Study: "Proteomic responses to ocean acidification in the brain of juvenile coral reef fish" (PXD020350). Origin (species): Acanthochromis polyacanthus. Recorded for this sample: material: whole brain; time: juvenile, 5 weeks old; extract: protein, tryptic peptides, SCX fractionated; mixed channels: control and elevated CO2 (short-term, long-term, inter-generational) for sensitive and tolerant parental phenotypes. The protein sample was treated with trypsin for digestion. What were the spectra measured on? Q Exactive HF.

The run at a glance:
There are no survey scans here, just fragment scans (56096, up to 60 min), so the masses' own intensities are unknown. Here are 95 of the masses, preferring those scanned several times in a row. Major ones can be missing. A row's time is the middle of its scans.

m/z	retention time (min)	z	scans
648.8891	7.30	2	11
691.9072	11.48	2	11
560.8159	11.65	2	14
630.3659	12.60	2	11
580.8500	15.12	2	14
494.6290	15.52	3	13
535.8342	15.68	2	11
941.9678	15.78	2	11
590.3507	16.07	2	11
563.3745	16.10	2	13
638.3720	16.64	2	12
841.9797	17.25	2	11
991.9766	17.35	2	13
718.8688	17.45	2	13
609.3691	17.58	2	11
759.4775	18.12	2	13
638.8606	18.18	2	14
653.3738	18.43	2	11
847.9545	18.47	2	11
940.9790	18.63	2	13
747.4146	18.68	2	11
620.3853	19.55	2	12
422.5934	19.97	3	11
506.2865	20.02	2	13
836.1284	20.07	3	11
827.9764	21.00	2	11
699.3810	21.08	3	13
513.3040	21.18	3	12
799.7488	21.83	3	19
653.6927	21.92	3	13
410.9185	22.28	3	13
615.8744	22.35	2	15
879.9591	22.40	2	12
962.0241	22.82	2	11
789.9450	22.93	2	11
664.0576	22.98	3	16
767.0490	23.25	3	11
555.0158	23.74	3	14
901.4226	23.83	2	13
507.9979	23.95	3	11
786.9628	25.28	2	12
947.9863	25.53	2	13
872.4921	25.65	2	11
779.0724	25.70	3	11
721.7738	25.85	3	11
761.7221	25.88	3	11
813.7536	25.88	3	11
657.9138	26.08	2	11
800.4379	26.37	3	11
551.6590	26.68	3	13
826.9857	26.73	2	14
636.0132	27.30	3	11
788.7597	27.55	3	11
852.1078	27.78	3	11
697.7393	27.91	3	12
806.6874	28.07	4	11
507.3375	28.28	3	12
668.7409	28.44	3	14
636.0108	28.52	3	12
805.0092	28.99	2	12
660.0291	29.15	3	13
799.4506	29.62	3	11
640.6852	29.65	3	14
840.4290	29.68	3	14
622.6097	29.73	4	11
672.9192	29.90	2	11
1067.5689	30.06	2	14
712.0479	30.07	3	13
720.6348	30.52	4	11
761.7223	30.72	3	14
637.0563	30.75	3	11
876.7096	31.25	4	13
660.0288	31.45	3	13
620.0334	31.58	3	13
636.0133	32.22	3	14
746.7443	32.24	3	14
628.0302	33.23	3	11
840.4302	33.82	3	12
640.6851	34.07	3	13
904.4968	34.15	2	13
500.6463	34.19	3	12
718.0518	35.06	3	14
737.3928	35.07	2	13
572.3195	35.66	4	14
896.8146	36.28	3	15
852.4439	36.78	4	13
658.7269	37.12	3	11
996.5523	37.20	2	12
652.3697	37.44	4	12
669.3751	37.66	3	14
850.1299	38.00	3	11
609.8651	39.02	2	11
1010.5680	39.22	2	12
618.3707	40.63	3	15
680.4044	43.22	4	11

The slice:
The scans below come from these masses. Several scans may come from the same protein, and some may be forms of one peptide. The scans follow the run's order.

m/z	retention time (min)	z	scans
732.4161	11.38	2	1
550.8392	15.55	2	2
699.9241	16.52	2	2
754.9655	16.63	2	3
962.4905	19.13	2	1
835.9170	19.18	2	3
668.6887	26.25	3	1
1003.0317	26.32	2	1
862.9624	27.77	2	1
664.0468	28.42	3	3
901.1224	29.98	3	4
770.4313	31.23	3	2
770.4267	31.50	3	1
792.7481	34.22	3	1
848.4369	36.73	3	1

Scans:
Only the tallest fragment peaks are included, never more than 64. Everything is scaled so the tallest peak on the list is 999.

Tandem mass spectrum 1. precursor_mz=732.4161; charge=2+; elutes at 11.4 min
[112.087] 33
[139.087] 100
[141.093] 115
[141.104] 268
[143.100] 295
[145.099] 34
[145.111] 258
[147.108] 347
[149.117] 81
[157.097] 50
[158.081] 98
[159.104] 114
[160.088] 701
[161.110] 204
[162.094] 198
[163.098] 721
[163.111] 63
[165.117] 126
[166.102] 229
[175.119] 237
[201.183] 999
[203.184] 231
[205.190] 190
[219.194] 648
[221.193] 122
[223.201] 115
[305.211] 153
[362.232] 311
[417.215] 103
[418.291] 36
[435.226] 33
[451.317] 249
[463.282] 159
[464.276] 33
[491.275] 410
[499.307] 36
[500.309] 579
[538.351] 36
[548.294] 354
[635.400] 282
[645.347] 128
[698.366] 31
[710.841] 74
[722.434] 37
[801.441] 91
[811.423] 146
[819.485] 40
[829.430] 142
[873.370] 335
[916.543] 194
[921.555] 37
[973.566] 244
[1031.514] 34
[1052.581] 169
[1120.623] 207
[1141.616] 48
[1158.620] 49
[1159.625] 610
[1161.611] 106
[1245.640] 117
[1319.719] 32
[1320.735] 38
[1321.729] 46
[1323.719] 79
Ion assignments:
ion	m/z
y1	451.317
y2	538.351
y3	635.400
y4	722.434
y5	819.485
y6	916.543
y7	973.566
b1	362.232
b2	491.275
b3	548.294
b4	645.347
b6	829.430
b6-H2O	811.423
a2	463.282
a6	801.441
whole tag	305.211
Rank 1: (itraq8)-GEGPPSPSK(itraq8) (firm)

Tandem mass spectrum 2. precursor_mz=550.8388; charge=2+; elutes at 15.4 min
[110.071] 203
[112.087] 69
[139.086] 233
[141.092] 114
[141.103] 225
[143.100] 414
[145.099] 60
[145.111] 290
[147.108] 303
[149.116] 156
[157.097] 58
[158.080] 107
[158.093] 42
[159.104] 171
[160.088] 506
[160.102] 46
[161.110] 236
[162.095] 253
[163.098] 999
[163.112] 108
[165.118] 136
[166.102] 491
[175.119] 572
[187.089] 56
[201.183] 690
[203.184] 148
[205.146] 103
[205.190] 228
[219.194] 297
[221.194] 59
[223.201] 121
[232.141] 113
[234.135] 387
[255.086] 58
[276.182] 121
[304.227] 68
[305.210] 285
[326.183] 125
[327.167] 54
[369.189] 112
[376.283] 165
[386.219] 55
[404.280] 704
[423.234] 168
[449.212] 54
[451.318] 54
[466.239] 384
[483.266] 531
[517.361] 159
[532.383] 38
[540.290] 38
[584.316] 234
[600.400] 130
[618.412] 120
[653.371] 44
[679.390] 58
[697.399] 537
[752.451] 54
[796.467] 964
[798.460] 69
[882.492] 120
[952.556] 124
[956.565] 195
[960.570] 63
Ion assignments:
ion	m/z
y1	175.119
y3	386.219
y4	483.266
y5	584.316
y6	697.399
b1	404.280
b2	517.361
b3	618.412
y1-NH3	158.093
y3-NH3	369.189
y4-NH3	466.239
y6-H2O	679.390
b3-H2O	600.400
a1	376.283
Imm-R-NH3	112.087
whole tag	305.210
Rank 1: (itraq8)-VLTPPNR (firm)

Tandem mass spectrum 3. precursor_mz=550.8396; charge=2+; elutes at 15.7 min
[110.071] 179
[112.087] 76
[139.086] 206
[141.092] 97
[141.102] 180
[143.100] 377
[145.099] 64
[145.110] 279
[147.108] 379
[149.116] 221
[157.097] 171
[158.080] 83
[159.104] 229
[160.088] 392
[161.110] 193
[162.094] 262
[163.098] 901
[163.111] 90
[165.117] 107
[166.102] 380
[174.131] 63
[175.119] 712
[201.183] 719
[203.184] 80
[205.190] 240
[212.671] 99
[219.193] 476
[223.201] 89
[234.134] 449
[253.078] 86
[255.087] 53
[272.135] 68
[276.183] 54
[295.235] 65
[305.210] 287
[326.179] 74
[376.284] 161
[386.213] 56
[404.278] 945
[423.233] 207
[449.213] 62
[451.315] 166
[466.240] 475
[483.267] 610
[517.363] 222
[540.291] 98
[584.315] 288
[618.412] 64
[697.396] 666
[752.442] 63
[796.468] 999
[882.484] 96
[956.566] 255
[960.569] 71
The same precursor as scan 2 and at about the same time. Shared peaks include that scan's b1, b2, b3, y1, y3, y4, y5 and y6.
Ion assignments:
ion	m/z
y1	175.119
y3	386.213
y4	483.267
y5	584.315
y6	697.396
b1	404.278
b2	517.363
b3	618.412
y2-NH3	272.135
y4-NH3	466.240
a1	376.284
Imm-R-NH3	112.087
whole tag	305.210
Rank 1: (itraq8)-VLTPPNR (firm)

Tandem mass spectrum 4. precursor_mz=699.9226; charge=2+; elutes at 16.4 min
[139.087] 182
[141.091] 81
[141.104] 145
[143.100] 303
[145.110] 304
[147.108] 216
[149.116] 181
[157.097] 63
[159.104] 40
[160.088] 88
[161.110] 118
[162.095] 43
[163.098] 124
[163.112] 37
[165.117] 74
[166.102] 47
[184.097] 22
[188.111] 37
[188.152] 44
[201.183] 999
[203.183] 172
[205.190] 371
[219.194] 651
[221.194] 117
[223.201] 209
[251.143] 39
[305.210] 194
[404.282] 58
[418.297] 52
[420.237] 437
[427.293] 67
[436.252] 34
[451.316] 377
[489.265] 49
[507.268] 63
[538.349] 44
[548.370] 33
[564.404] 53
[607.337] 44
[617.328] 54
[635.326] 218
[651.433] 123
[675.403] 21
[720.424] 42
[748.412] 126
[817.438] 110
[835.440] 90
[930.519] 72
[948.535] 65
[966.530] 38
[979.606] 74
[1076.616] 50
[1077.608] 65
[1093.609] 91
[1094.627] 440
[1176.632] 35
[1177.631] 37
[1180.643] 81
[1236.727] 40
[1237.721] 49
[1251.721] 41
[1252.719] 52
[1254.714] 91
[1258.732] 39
Ion assignments:
ion	m/z
y1	451.316
y2	564.404
y3	651.433
y6	979.606
b1	420.237
b2	507.268
b3	635.326
b4	748.412
b5	835.440
b6	948.535
b2-H2O	489.265
b5-H2O	817.438
b6-H2O	930.519
a3	607.337
whole tag	305.210
Rank 1: (itraq8)-DSQISIK(itraq8) (firm)

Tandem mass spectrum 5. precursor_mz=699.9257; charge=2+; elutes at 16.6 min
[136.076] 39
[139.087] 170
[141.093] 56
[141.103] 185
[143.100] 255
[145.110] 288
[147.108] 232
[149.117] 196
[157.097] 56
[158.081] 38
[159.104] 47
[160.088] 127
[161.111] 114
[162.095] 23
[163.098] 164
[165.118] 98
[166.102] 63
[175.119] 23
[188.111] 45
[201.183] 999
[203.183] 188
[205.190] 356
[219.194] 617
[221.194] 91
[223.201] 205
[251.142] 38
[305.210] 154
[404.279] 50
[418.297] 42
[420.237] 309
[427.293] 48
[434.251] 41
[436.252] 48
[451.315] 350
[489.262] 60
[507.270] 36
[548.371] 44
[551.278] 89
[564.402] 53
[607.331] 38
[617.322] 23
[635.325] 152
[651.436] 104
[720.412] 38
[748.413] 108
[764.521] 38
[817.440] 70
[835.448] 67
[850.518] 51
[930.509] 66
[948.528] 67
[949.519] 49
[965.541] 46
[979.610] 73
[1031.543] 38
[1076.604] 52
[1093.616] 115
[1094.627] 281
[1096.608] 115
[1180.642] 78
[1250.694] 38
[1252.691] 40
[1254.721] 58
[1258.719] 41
The same precursor as scan 4 and at about the same time. The peaks in common include scan 4's b3, b4, b5, b6, y1, y2, y3 and y6.
Ion assignments:
ion	m/z
y1	451.315
y2	564.402
y3	651.436
y4	764.521
y6	979.610
b1	420.237
b2	507.270
b3	635.325
b4	748.413
b5	835.448
b6	948.528
b2-H2O	489.262
b3-H2O	617.322
b5-H2O	817.440
b6-H2O	930.509
a3	607.331
whole tag	305.210
Rank 1: (itraq8)-DSQISIK(itraq8) (firm)

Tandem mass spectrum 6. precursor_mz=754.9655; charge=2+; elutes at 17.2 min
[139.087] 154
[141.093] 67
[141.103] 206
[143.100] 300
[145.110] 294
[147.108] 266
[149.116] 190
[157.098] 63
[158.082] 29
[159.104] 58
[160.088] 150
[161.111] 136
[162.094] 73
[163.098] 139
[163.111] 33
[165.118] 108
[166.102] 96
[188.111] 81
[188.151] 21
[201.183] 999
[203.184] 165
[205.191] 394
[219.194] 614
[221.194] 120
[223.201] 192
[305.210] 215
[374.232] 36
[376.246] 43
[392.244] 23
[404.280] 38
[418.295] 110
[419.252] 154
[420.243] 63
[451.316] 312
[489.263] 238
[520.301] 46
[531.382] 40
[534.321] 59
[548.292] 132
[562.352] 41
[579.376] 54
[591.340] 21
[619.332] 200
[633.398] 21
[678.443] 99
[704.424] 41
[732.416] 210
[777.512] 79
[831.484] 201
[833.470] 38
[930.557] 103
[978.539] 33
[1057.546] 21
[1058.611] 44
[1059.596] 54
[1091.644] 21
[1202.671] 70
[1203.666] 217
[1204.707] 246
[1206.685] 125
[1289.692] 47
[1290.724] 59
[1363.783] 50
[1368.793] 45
Ion assignments:
ion	m/z
y1	451.316
y2	579.376
y3	678.443
y4	777.512
b1	419.252
b2	548.292
b3	619.332
b4	732.416
b5	831.484
b6	930.557
b7	1058.611
y2-NH3	562.352
a2	520.301
a3	591.340
a4	704.424
whole tag	305.210
Rank 1: (itraq8)-NEAIVVQK(itraq8) (firm)

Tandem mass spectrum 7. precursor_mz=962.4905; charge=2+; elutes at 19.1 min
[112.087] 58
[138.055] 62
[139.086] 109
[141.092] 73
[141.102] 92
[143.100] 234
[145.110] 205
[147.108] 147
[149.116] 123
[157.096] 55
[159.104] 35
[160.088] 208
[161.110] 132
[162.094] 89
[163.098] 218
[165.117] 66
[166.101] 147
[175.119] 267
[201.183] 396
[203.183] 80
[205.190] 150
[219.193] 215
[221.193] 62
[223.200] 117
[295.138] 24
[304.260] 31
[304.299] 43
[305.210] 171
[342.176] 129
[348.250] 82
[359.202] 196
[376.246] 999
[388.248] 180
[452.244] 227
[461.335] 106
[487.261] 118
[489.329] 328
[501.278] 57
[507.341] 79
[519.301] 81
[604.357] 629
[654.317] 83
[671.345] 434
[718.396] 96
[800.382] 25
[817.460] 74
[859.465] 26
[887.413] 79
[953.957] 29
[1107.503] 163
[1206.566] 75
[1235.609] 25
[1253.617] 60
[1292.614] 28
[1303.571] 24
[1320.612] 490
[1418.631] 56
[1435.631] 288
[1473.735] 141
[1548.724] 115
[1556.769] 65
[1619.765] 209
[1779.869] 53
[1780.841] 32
Ion assignments:
ion	m/z
y1	175.119
y3	359.202
y4	487.261
y6	671.345
y7	800.382
y8	887.413
y10	1107.503
y11	1206.566
y12	1320.612
y13	1435.631
y14	1548.724
b1	376.246
b2	489.329
b3	604.357
b4	718.396
b5	817.460
b9	1253.617
y3-NH3	342.176
y6-NH3	654.317
y12-NH3	1303.571
y13-NH3	1418.631
b9-H2O	1235.609
a1	348.250
a2	461.335
precursor-NH3++	953.957
internal VG	157.096
Imm-R-NH3	112.087
whole tag	305.210
Rank 1: (itraq8)-ALN(deam)NVGYSEPSQPSR (firm)

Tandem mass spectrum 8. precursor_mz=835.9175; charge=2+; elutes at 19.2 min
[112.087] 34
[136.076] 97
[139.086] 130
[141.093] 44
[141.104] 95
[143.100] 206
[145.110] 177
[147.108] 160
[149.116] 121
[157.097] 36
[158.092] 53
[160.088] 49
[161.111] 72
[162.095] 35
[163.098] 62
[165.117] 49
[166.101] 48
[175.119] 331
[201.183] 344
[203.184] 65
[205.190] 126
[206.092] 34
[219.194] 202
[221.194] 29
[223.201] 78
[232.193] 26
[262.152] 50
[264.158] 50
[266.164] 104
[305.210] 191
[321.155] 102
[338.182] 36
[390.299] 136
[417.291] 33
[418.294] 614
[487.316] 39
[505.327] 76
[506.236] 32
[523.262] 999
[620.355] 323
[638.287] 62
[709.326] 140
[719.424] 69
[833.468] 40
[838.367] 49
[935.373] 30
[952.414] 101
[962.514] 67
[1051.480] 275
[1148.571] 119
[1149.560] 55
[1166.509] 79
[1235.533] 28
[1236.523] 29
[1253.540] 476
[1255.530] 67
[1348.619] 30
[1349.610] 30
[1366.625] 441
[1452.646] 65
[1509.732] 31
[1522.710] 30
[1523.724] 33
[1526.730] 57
Ion assignments:
ion	m/z
y1	175.119
y2	338.182
y5	523.262
y6	638.287
y7	709.326
y8	838.367
y9	952.414
y10	1051.480
y11	1166.509
y12	1253.540
b1	418.294
b2	505.327
b3	620.355
b4	719.424
b5	833.468
b6	962.514
b8	1148.571
y1-NH3	158.092
y2-NH3	321.155
y5-NH3	506.236
y12-H2O	1235.533
y12-NH3	1236.523
b2-H2O	487.316
a1	390.299
Imm-R-NH3	112.087
Imm-Y	136.076
whole tag	305.210
Rank 1: (itraq8)-ISDVNEADGGAYR (firm)

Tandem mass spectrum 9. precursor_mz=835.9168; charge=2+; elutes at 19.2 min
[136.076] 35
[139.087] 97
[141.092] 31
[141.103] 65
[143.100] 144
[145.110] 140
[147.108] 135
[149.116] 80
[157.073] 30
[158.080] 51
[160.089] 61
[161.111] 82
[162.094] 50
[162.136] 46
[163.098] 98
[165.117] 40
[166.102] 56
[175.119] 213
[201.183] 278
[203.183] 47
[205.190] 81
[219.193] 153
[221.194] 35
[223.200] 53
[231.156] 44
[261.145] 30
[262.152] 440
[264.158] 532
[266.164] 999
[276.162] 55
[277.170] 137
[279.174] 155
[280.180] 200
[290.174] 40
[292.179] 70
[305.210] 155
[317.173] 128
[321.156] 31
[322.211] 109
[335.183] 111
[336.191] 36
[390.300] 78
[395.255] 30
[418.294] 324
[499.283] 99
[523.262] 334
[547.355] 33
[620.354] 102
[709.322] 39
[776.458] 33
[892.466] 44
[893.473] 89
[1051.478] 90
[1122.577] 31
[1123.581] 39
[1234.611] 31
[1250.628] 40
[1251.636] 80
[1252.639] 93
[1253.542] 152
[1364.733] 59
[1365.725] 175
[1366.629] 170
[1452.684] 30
The same precursor as scan 8 and at about the same time. Shared peaks include scan 8's b1, b3, y1, y5, y7, y10 and y12.
Ion assignments:
ion	m/z
y1	175.119
y5	523.262
y7	709.322
y10	1051.478
y12	1253.542
b1	418.294
b3	620.354
y2-NH3	321.156
a1	390.300
Imm-Y	136.076
whole tag	305.210
Rank 1: (itraq8)-ISDVNEADGGAYR (good)

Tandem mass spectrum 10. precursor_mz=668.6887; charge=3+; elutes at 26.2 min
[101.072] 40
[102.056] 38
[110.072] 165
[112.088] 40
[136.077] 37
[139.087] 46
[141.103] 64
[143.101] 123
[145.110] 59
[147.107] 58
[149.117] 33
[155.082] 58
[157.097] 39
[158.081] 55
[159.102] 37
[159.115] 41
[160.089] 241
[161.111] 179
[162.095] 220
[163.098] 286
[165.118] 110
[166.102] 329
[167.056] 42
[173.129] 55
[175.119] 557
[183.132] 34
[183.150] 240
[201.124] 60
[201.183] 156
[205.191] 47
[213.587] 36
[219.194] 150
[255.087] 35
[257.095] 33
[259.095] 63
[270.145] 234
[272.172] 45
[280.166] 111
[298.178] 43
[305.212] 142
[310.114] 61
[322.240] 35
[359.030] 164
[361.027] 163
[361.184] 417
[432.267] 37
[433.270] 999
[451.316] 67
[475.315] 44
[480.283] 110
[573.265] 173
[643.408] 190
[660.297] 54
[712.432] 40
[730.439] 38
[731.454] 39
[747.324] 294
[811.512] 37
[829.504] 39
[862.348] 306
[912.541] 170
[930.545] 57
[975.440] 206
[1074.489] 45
Ion assignments:
ion	m/z
y1	175.119
y3	361.184
y5	573.265
y6	660.297
y7	747.324
y8	862.348
y9	975.440
y10	1074.489
b1	433.270
b3	643.408
b4	730.439
b5	829.504
b6	930.545
b4-H2O	712.432
b5-H2O	811.512
b6-H2O	912.541
internal IS-CO	173.129
internal IS	201.124
internal PIS-H2O	280.166
internal PIS	298.178
Imm-Q	101.072
Imm-E	102.056
Imm-R-NH3	112.088
whole tag	305.212
Rank 1: (itraq8)-QPISVTVLDSSPDGER (firm)

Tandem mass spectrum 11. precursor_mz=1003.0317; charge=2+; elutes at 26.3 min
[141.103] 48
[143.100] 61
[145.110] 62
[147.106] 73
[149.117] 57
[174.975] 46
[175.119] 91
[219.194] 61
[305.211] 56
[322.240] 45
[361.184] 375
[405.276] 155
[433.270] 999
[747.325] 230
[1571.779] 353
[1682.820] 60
Ion assignments:
ion	m/z
y1	175.119
y3	361.184
y7	747.325
y15	1571.779
b1	433.270
a1	405.276
whole tag	305.211
Rank 1: (itraq8)-QPISVTVLDSSPDGER at M+1 (good)

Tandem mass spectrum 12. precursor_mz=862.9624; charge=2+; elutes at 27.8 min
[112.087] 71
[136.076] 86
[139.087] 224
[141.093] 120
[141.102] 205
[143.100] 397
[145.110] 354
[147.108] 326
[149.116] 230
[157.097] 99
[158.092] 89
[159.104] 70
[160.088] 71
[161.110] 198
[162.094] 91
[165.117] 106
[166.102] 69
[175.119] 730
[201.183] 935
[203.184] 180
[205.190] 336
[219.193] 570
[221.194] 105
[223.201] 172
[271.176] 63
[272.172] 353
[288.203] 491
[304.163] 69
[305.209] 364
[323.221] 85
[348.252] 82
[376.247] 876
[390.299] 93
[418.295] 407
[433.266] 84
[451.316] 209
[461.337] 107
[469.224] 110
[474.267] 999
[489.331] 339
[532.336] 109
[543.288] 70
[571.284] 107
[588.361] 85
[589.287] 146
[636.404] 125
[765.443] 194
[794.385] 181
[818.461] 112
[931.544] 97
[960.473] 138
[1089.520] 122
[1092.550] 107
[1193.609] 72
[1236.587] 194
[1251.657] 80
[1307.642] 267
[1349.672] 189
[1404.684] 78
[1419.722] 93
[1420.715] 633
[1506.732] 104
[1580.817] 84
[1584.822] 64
Ion assignments:
ion	m/z
y1	175.119
y3	469.224
y6	794.385
y9	1092.550
y10	1193.609
y11	1307.642
b1	418.295
b2	532.336
b5	818.461
b6	931.544
y1-NH3	158.092
a1	390.299
Imm-R-NH3	112.087
Imm-Y	136.076
Rank 1: (itraq8)-INTGQLPVEYMR (good)

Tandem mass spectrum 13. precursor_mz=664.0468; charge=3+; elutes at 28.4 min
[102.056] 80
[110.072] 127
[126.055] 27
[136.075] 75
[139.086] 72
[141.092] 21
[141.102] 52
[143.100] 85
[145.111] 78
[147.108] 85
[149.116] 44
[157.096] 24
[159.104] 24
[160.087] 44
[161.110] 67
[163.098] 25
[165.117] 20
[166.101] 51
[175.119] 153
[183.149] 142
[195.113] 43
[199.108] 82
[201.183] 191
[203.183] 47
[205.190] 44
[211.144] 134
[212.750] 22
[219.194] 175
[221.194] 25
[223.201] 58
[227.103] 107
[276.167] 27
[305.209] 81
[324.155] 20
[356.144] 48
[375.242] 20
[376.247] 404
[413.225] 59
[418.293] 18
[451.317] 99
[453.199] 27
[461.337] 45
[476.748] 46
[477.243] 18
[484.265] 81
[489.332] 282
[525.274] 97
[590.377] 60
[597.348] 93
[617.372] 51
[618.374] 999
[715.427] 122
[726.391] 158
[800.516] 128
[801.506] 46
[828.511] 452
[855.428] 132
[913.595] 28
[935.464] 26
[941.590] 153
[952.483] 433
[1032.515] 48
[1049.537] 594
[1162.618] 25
Ion assignments:
ion	m/z
y1	175.119
y2	276.167
y3	413.225
y4	484.265
y5	597.348
y6	726.391
y7	855.428
y8	952.483
y8++	476.748
y9	1049.537
y9++	525.274
y10	1162.618
b1	376.247
b2	489.332
b3	618.374
b4	715.427
b5	828.511
b6	941.590
y8-NH3	935.464
y9-NH3	1032.515
a2	461.337
a3	590.377
a5	800.516
a6	913.595
internal PL-CO	183.149
internal PP	195.113
internal EP-CO	199.108
internal PL	211.144
internal EP	227.103
internal PPE	324.155
internal PEE	356.144
internal PPEE	453.199
Imm-E	102.056
Imm-H	110.072
Rank 1: (itraq8)-ALEPLLPPEELAHTR (firm)

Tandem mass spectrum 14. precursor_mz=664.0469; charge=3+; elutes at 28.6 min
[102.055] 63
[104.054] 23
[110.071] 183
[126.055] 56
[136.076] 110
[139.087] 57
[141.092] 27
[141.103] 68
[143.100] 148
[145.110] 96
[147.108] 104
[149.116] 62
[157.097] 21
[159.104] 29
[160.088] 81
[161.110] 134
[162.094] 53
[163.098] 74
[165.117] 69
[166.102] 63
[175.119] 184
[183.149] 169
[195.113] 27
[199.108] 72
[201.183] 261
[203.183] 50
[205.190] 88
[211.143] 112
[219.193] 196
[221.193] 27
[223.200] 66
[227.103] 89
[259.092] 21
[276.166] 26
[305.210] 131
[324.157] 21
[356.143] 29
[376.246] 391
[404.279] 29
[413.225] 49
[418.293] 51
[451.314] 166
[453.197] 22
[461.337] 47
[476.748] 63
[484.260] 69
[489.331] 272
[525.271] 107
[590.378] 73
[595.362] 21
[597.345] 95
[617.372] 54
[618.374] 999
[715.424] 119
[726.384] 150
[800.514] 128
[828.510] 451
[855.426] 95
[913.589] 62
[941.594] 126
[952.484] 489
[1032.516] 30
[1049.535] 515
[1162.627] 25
The same precursor as scan 13 and at about the same time. Shared peaks include scan 13's y5, y6, y7, y8, y8++, y9, y9++ and y10.
Ion assignments:
ion	m/z
y1	175.119
y2	276.166
y3	413.225
y4	484.260
y5	597.345
y6	726.384
y7	855.426
y8	952.484
y8++	476.748
y9	1049.535
y9++	525.271
y10	1162.627
b1	376.246
b2	489.331
b3	618.374
b4	715.424
b5	828.510
b6	941.594
y9-NH3	1032.516
a2	461.337
a3	590.378
a5	800.514
internal PL-CO	183.149
internal PP	195.113
internal EP-CO	199.108
internal PL	211.143
internal EP	227.103
internal EE	259.092
internal PPE	324.157
internal PEE	356.143
internal PPEE	453.197
Imm-E	102.055
Imm-H	110.071
whole tag	305.210
Rank 1: (itraq8)-ALEPLLPPEELAHTR (firm)

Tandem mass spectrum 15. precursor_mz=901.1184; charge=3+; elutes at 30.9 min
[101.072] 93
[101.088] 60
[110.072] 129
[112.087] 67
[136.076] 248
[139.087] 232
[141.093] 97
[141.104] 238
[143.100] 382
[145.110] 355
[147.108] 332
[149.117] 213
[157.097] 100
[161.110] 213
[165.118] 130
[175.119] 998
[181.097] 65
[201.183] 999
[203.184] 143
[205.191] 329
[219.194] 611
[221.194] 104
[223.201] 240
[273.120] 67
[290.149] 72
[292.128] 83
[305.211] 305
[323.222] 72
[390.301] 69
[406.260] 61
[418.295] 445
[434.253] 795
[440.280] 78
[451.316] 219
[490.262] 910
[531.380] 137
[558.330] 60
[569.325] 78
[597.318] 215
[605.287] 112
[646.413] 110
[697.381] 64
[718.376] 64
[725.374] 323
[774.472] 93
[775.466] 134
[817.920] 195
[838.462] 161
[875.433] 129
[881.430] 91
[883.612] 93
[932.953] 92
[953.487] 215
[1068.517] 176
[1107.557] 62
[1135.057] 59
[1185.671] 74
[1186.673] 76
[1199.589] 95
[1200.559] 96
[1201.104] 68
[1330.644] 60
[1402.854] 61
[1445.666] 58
Ion assignments: none
Rank 1: none found

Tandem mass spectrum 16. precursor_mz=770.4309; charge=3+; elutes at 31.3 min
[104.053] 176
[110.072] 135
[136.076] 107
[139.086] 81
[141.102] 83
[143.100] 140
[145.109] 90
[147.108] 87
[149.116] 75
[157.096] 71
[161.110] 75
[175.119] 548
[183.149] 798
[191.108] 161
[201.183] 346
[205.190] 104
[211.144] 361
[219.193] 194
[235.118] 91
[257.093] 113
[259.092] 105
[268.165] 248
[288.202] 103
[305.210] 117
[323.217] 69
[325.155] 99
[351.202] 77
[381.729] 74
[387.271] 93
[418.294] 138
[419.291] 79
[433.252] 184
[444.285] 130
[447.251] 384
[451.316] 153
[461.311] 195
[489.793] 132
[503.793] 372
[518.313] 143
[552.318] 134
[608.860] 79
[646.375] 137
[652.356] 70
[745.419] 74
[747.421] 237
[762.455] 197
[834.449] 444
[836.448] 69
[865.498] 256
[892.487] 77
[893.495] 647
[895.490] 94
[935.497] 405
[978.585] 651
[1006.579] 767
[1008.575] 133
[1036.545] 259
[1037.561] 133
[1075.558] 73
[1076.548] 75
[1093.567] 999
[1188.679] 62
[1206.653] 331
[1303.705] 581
Ion assignments:
ion	m/z
y1	175.119
y2	288.202
y3	387.271
y4	518.313
y5	646.375
y6	747.421
y7	834.449
y8	935.497
y9	1036.545
y10	1093.567
y11	1206.653
y12	1303.705
y12++	652.356
b1	461.311
b4	762.455
b4++	381.729
b5	893.495
b5++	447.251
b6	1006.579
b6++	503.793
b7++	552.318
b8++	608.860
y10-H2O	1075.558
y10-NH3	1076.548
a5	865.498
a6	978.585
internal LP-CO	183.149
internal LP	211.144
internal PLG	268.165
Imm-M	104.053
Rank 1: (itraq8)-RPGFMLPLGTTSTQMVLR (firm)

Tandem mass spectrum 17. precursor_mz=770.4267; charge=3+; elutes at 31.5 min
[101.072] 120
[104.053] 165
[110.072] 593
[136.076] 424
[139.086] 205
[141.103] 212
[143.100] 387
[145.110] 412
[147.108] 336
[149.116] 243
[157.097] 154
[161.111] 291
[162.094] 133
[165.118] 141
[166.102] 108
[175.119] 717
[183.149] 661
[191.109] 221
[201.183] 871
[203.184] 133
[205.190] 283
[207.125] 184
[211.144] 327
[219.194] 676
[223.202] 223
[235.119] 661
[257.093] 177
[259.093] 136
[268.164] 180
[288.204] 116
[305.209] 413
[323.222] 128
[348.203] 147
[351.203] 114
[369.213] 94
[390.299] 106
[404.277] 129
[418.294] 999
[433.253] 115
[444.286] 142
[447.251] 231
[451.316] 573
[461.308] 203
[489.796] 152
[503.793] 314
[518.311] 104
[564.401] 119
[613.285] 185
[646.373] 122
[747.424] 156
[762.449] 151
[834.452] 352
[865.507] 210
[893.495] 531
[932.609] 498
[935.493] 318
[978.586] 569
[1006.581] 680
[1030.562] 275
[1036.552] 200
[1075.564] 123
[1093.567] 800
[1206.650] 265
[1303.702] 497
Same precursor as scan 16 and at about the same time. The peaks in common include that scan's y5, y6, y7, y8, y9, y10, y11 and y12.
Ion assignments:
ion	m/z
y1	175.119
y2	288.204
y4	518.311
y5	646.373
y6	747.424
y7	834.452
y8	935.493
y9	1036.552
y10	1093.567
y11	1206.650
y12	1303.702
b1	461.308
b4	762.449
b5	893.495
b5++	447.251
b6	1006.581
b6++	503.793
y10-H2O	1075.564
a5	865.507
a6	978.586
internal PLG	268.164
internal PLGT	369.213
Imm-Q	101.072
Imm-M	104.053
Rank 1: (itraq8)-RPGFMLPLGTTSTQMVLR (firm)

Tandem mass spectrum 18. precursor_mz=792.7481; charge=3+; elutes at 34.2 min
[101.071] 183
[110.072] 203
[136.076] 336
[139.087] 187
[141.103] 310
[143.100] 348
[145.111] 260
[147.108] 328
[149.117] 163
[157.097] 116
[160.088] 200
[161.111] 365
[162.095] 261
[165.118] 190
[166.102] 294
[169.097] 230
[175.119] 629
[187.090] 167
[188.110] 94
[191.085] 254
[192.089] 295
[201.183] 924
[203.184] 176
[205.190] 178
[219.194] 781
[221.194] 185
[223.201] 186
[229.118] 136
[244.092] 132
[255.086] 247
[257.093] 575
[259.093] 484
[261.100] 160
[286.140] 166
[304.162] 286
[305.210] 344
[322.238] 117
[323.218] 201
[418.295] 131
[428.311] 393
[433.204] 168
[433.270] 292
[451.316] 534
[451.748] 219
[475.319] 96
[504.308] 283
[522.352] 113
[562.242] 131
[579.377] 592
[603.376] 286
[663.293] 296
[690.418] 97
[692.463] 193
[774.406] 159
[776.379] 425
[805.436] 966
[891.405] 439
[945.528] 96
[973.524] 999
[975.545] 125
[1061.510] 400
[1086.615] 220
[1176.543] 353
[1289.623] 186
Ion assignments: none
Rank 1: not identified

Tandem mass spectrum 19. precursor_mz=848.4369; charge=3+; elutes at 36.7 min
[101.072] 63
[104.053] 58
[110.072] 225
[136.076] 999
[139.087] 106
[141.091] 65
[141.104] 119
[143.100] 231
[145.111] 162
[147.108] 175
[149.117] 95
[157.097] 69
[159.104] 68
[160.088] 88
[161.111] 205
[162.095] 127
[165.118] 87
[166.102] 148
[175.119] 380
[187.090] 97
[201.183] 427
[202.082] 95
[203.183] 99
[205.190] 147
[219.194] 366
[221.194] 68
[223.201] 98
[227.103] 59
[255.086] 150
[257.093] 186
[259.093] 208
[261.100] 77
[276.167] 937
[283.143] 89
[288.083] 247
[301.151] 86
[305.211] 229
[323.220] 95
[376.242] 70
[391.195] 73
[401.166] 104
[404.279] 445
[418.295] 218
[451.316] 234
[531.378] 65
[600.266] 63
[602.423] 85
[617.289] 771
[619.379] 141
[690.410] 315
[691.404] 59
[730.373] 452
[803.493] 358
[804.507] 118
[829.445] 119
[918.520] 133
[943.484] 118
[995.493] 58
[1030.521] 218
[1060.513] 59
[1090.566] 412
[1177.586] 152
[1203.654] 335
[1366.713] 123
Ion assignments:
ion	m/z
y1	175.119
y2	276.167
y3	391.195
y5	617.289
y6	730.373
y7	829.445
y8	943.484
y9	1030.521
y10	1177.586
b1	404.279
b4	690.410
b5	803.493
b6	918.520
b8	1090.566
b9	1203.654
b10	1366.713
y5-NH3	600.266
internal SN	202.082
internal PE	227.103
internal N(deam)GD	288.083
internal SNV	301.151
internal LN(deam)GD	401.166
Imm-Q	101.072
Imm-Y	136.076
whole tag	305.211
Rank 1: (itraq8)-VSQALN(deam)GDLYFSNVLPEDTR (firm)

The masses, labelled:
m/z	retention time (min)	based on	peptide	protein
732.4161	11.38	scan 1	(itraq8)-GEGPPSPSK(itraq8)	Neural cell adhesion molecule L1 (A0A3Q1GAQ5)
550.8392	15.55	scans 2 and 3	(itraq8)-VLTPPNR	Neural cell adhesion molecule L1 (A0A3Q1GAQ5)
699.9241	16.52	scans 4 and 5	(itraq8)-DSQISIK(itraq8)	Neural cell adhesion molecule L1 (A0A3Q1GAQ5)
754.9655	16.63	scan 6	(itraq8)-NEAIVVQK(itraq8)	Neural cell adhesion molecule L1 (A0A3Q1GAQ5)
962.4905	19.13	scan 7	(itraq8)-ALN(deam)NVGYSEPSQPSR	Neural cell adhesion molecule L1 (A0A3Q1GAQ5)
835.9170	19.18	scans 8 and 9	(itraq8)-ISDVNEADGGAYR	Neural cell adhesion molecule L1 (A0A3Q1GAQ5)
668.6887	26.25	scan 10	(itraq8)-QPISVTVLDSSPDGER	Neural cell adhesion molecule L1 (A0A3Q1GAQ5)
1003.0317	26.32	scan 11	(itraq8)-QPISVTVLDSSPDGER at M+1	Neural cell adhesion molecule L1 (A0A3Q1GAQ5)
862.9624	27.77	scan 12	(itraq8)-INTGQLPVEYMR	Carnitine O-acetyltransferase b (A0A3Q1I4E1)
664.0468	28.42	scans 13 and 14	(itraq8)-ALEPLLPPEELAHTR	Carnitine O-acetyltransferase b (A0A3Q1I4E1)
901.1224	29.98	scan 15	unknown	-
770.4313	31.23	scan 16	(itraq8)-RPGFMLPLGTTSTQMVLR	Neural cell adhesion molecule L1 (A0A3Q1GAQ5)
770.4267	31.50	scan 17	(itraq8)-RPGFMLPLGTTSTQMVLR	Neural cell adhesion molecule L1 (A0A3Q1GAQ5)
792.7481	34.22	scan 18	unknown	-
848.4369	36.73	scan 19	(itraq8)-VSQALN(deam)GDLYFSNVLPEDTR	Neural cell adhesion molecule L1 (A0A3Q1GAQ5)

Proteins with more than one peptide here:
- Scans 1, 2, 3, 4, 5, 6, 7, 8, 9, 10, 11, 16, 17 and 19: 9 peptides of Neural cell adhesion molecule L1 (A0A3Q1GAQ5). These scans cover residues 147-154, 189-208, 227-260, 303-315, 432-438, 467-473, 699-713 and 912-920 of its 1305 residues.
- Scans 12, 13 and 14: 2 peptides of Carnitine O-acetyltransferase b (A0A3Q1I4E1). These scans cover residues 13-27 and 113-124 of its 520 residues.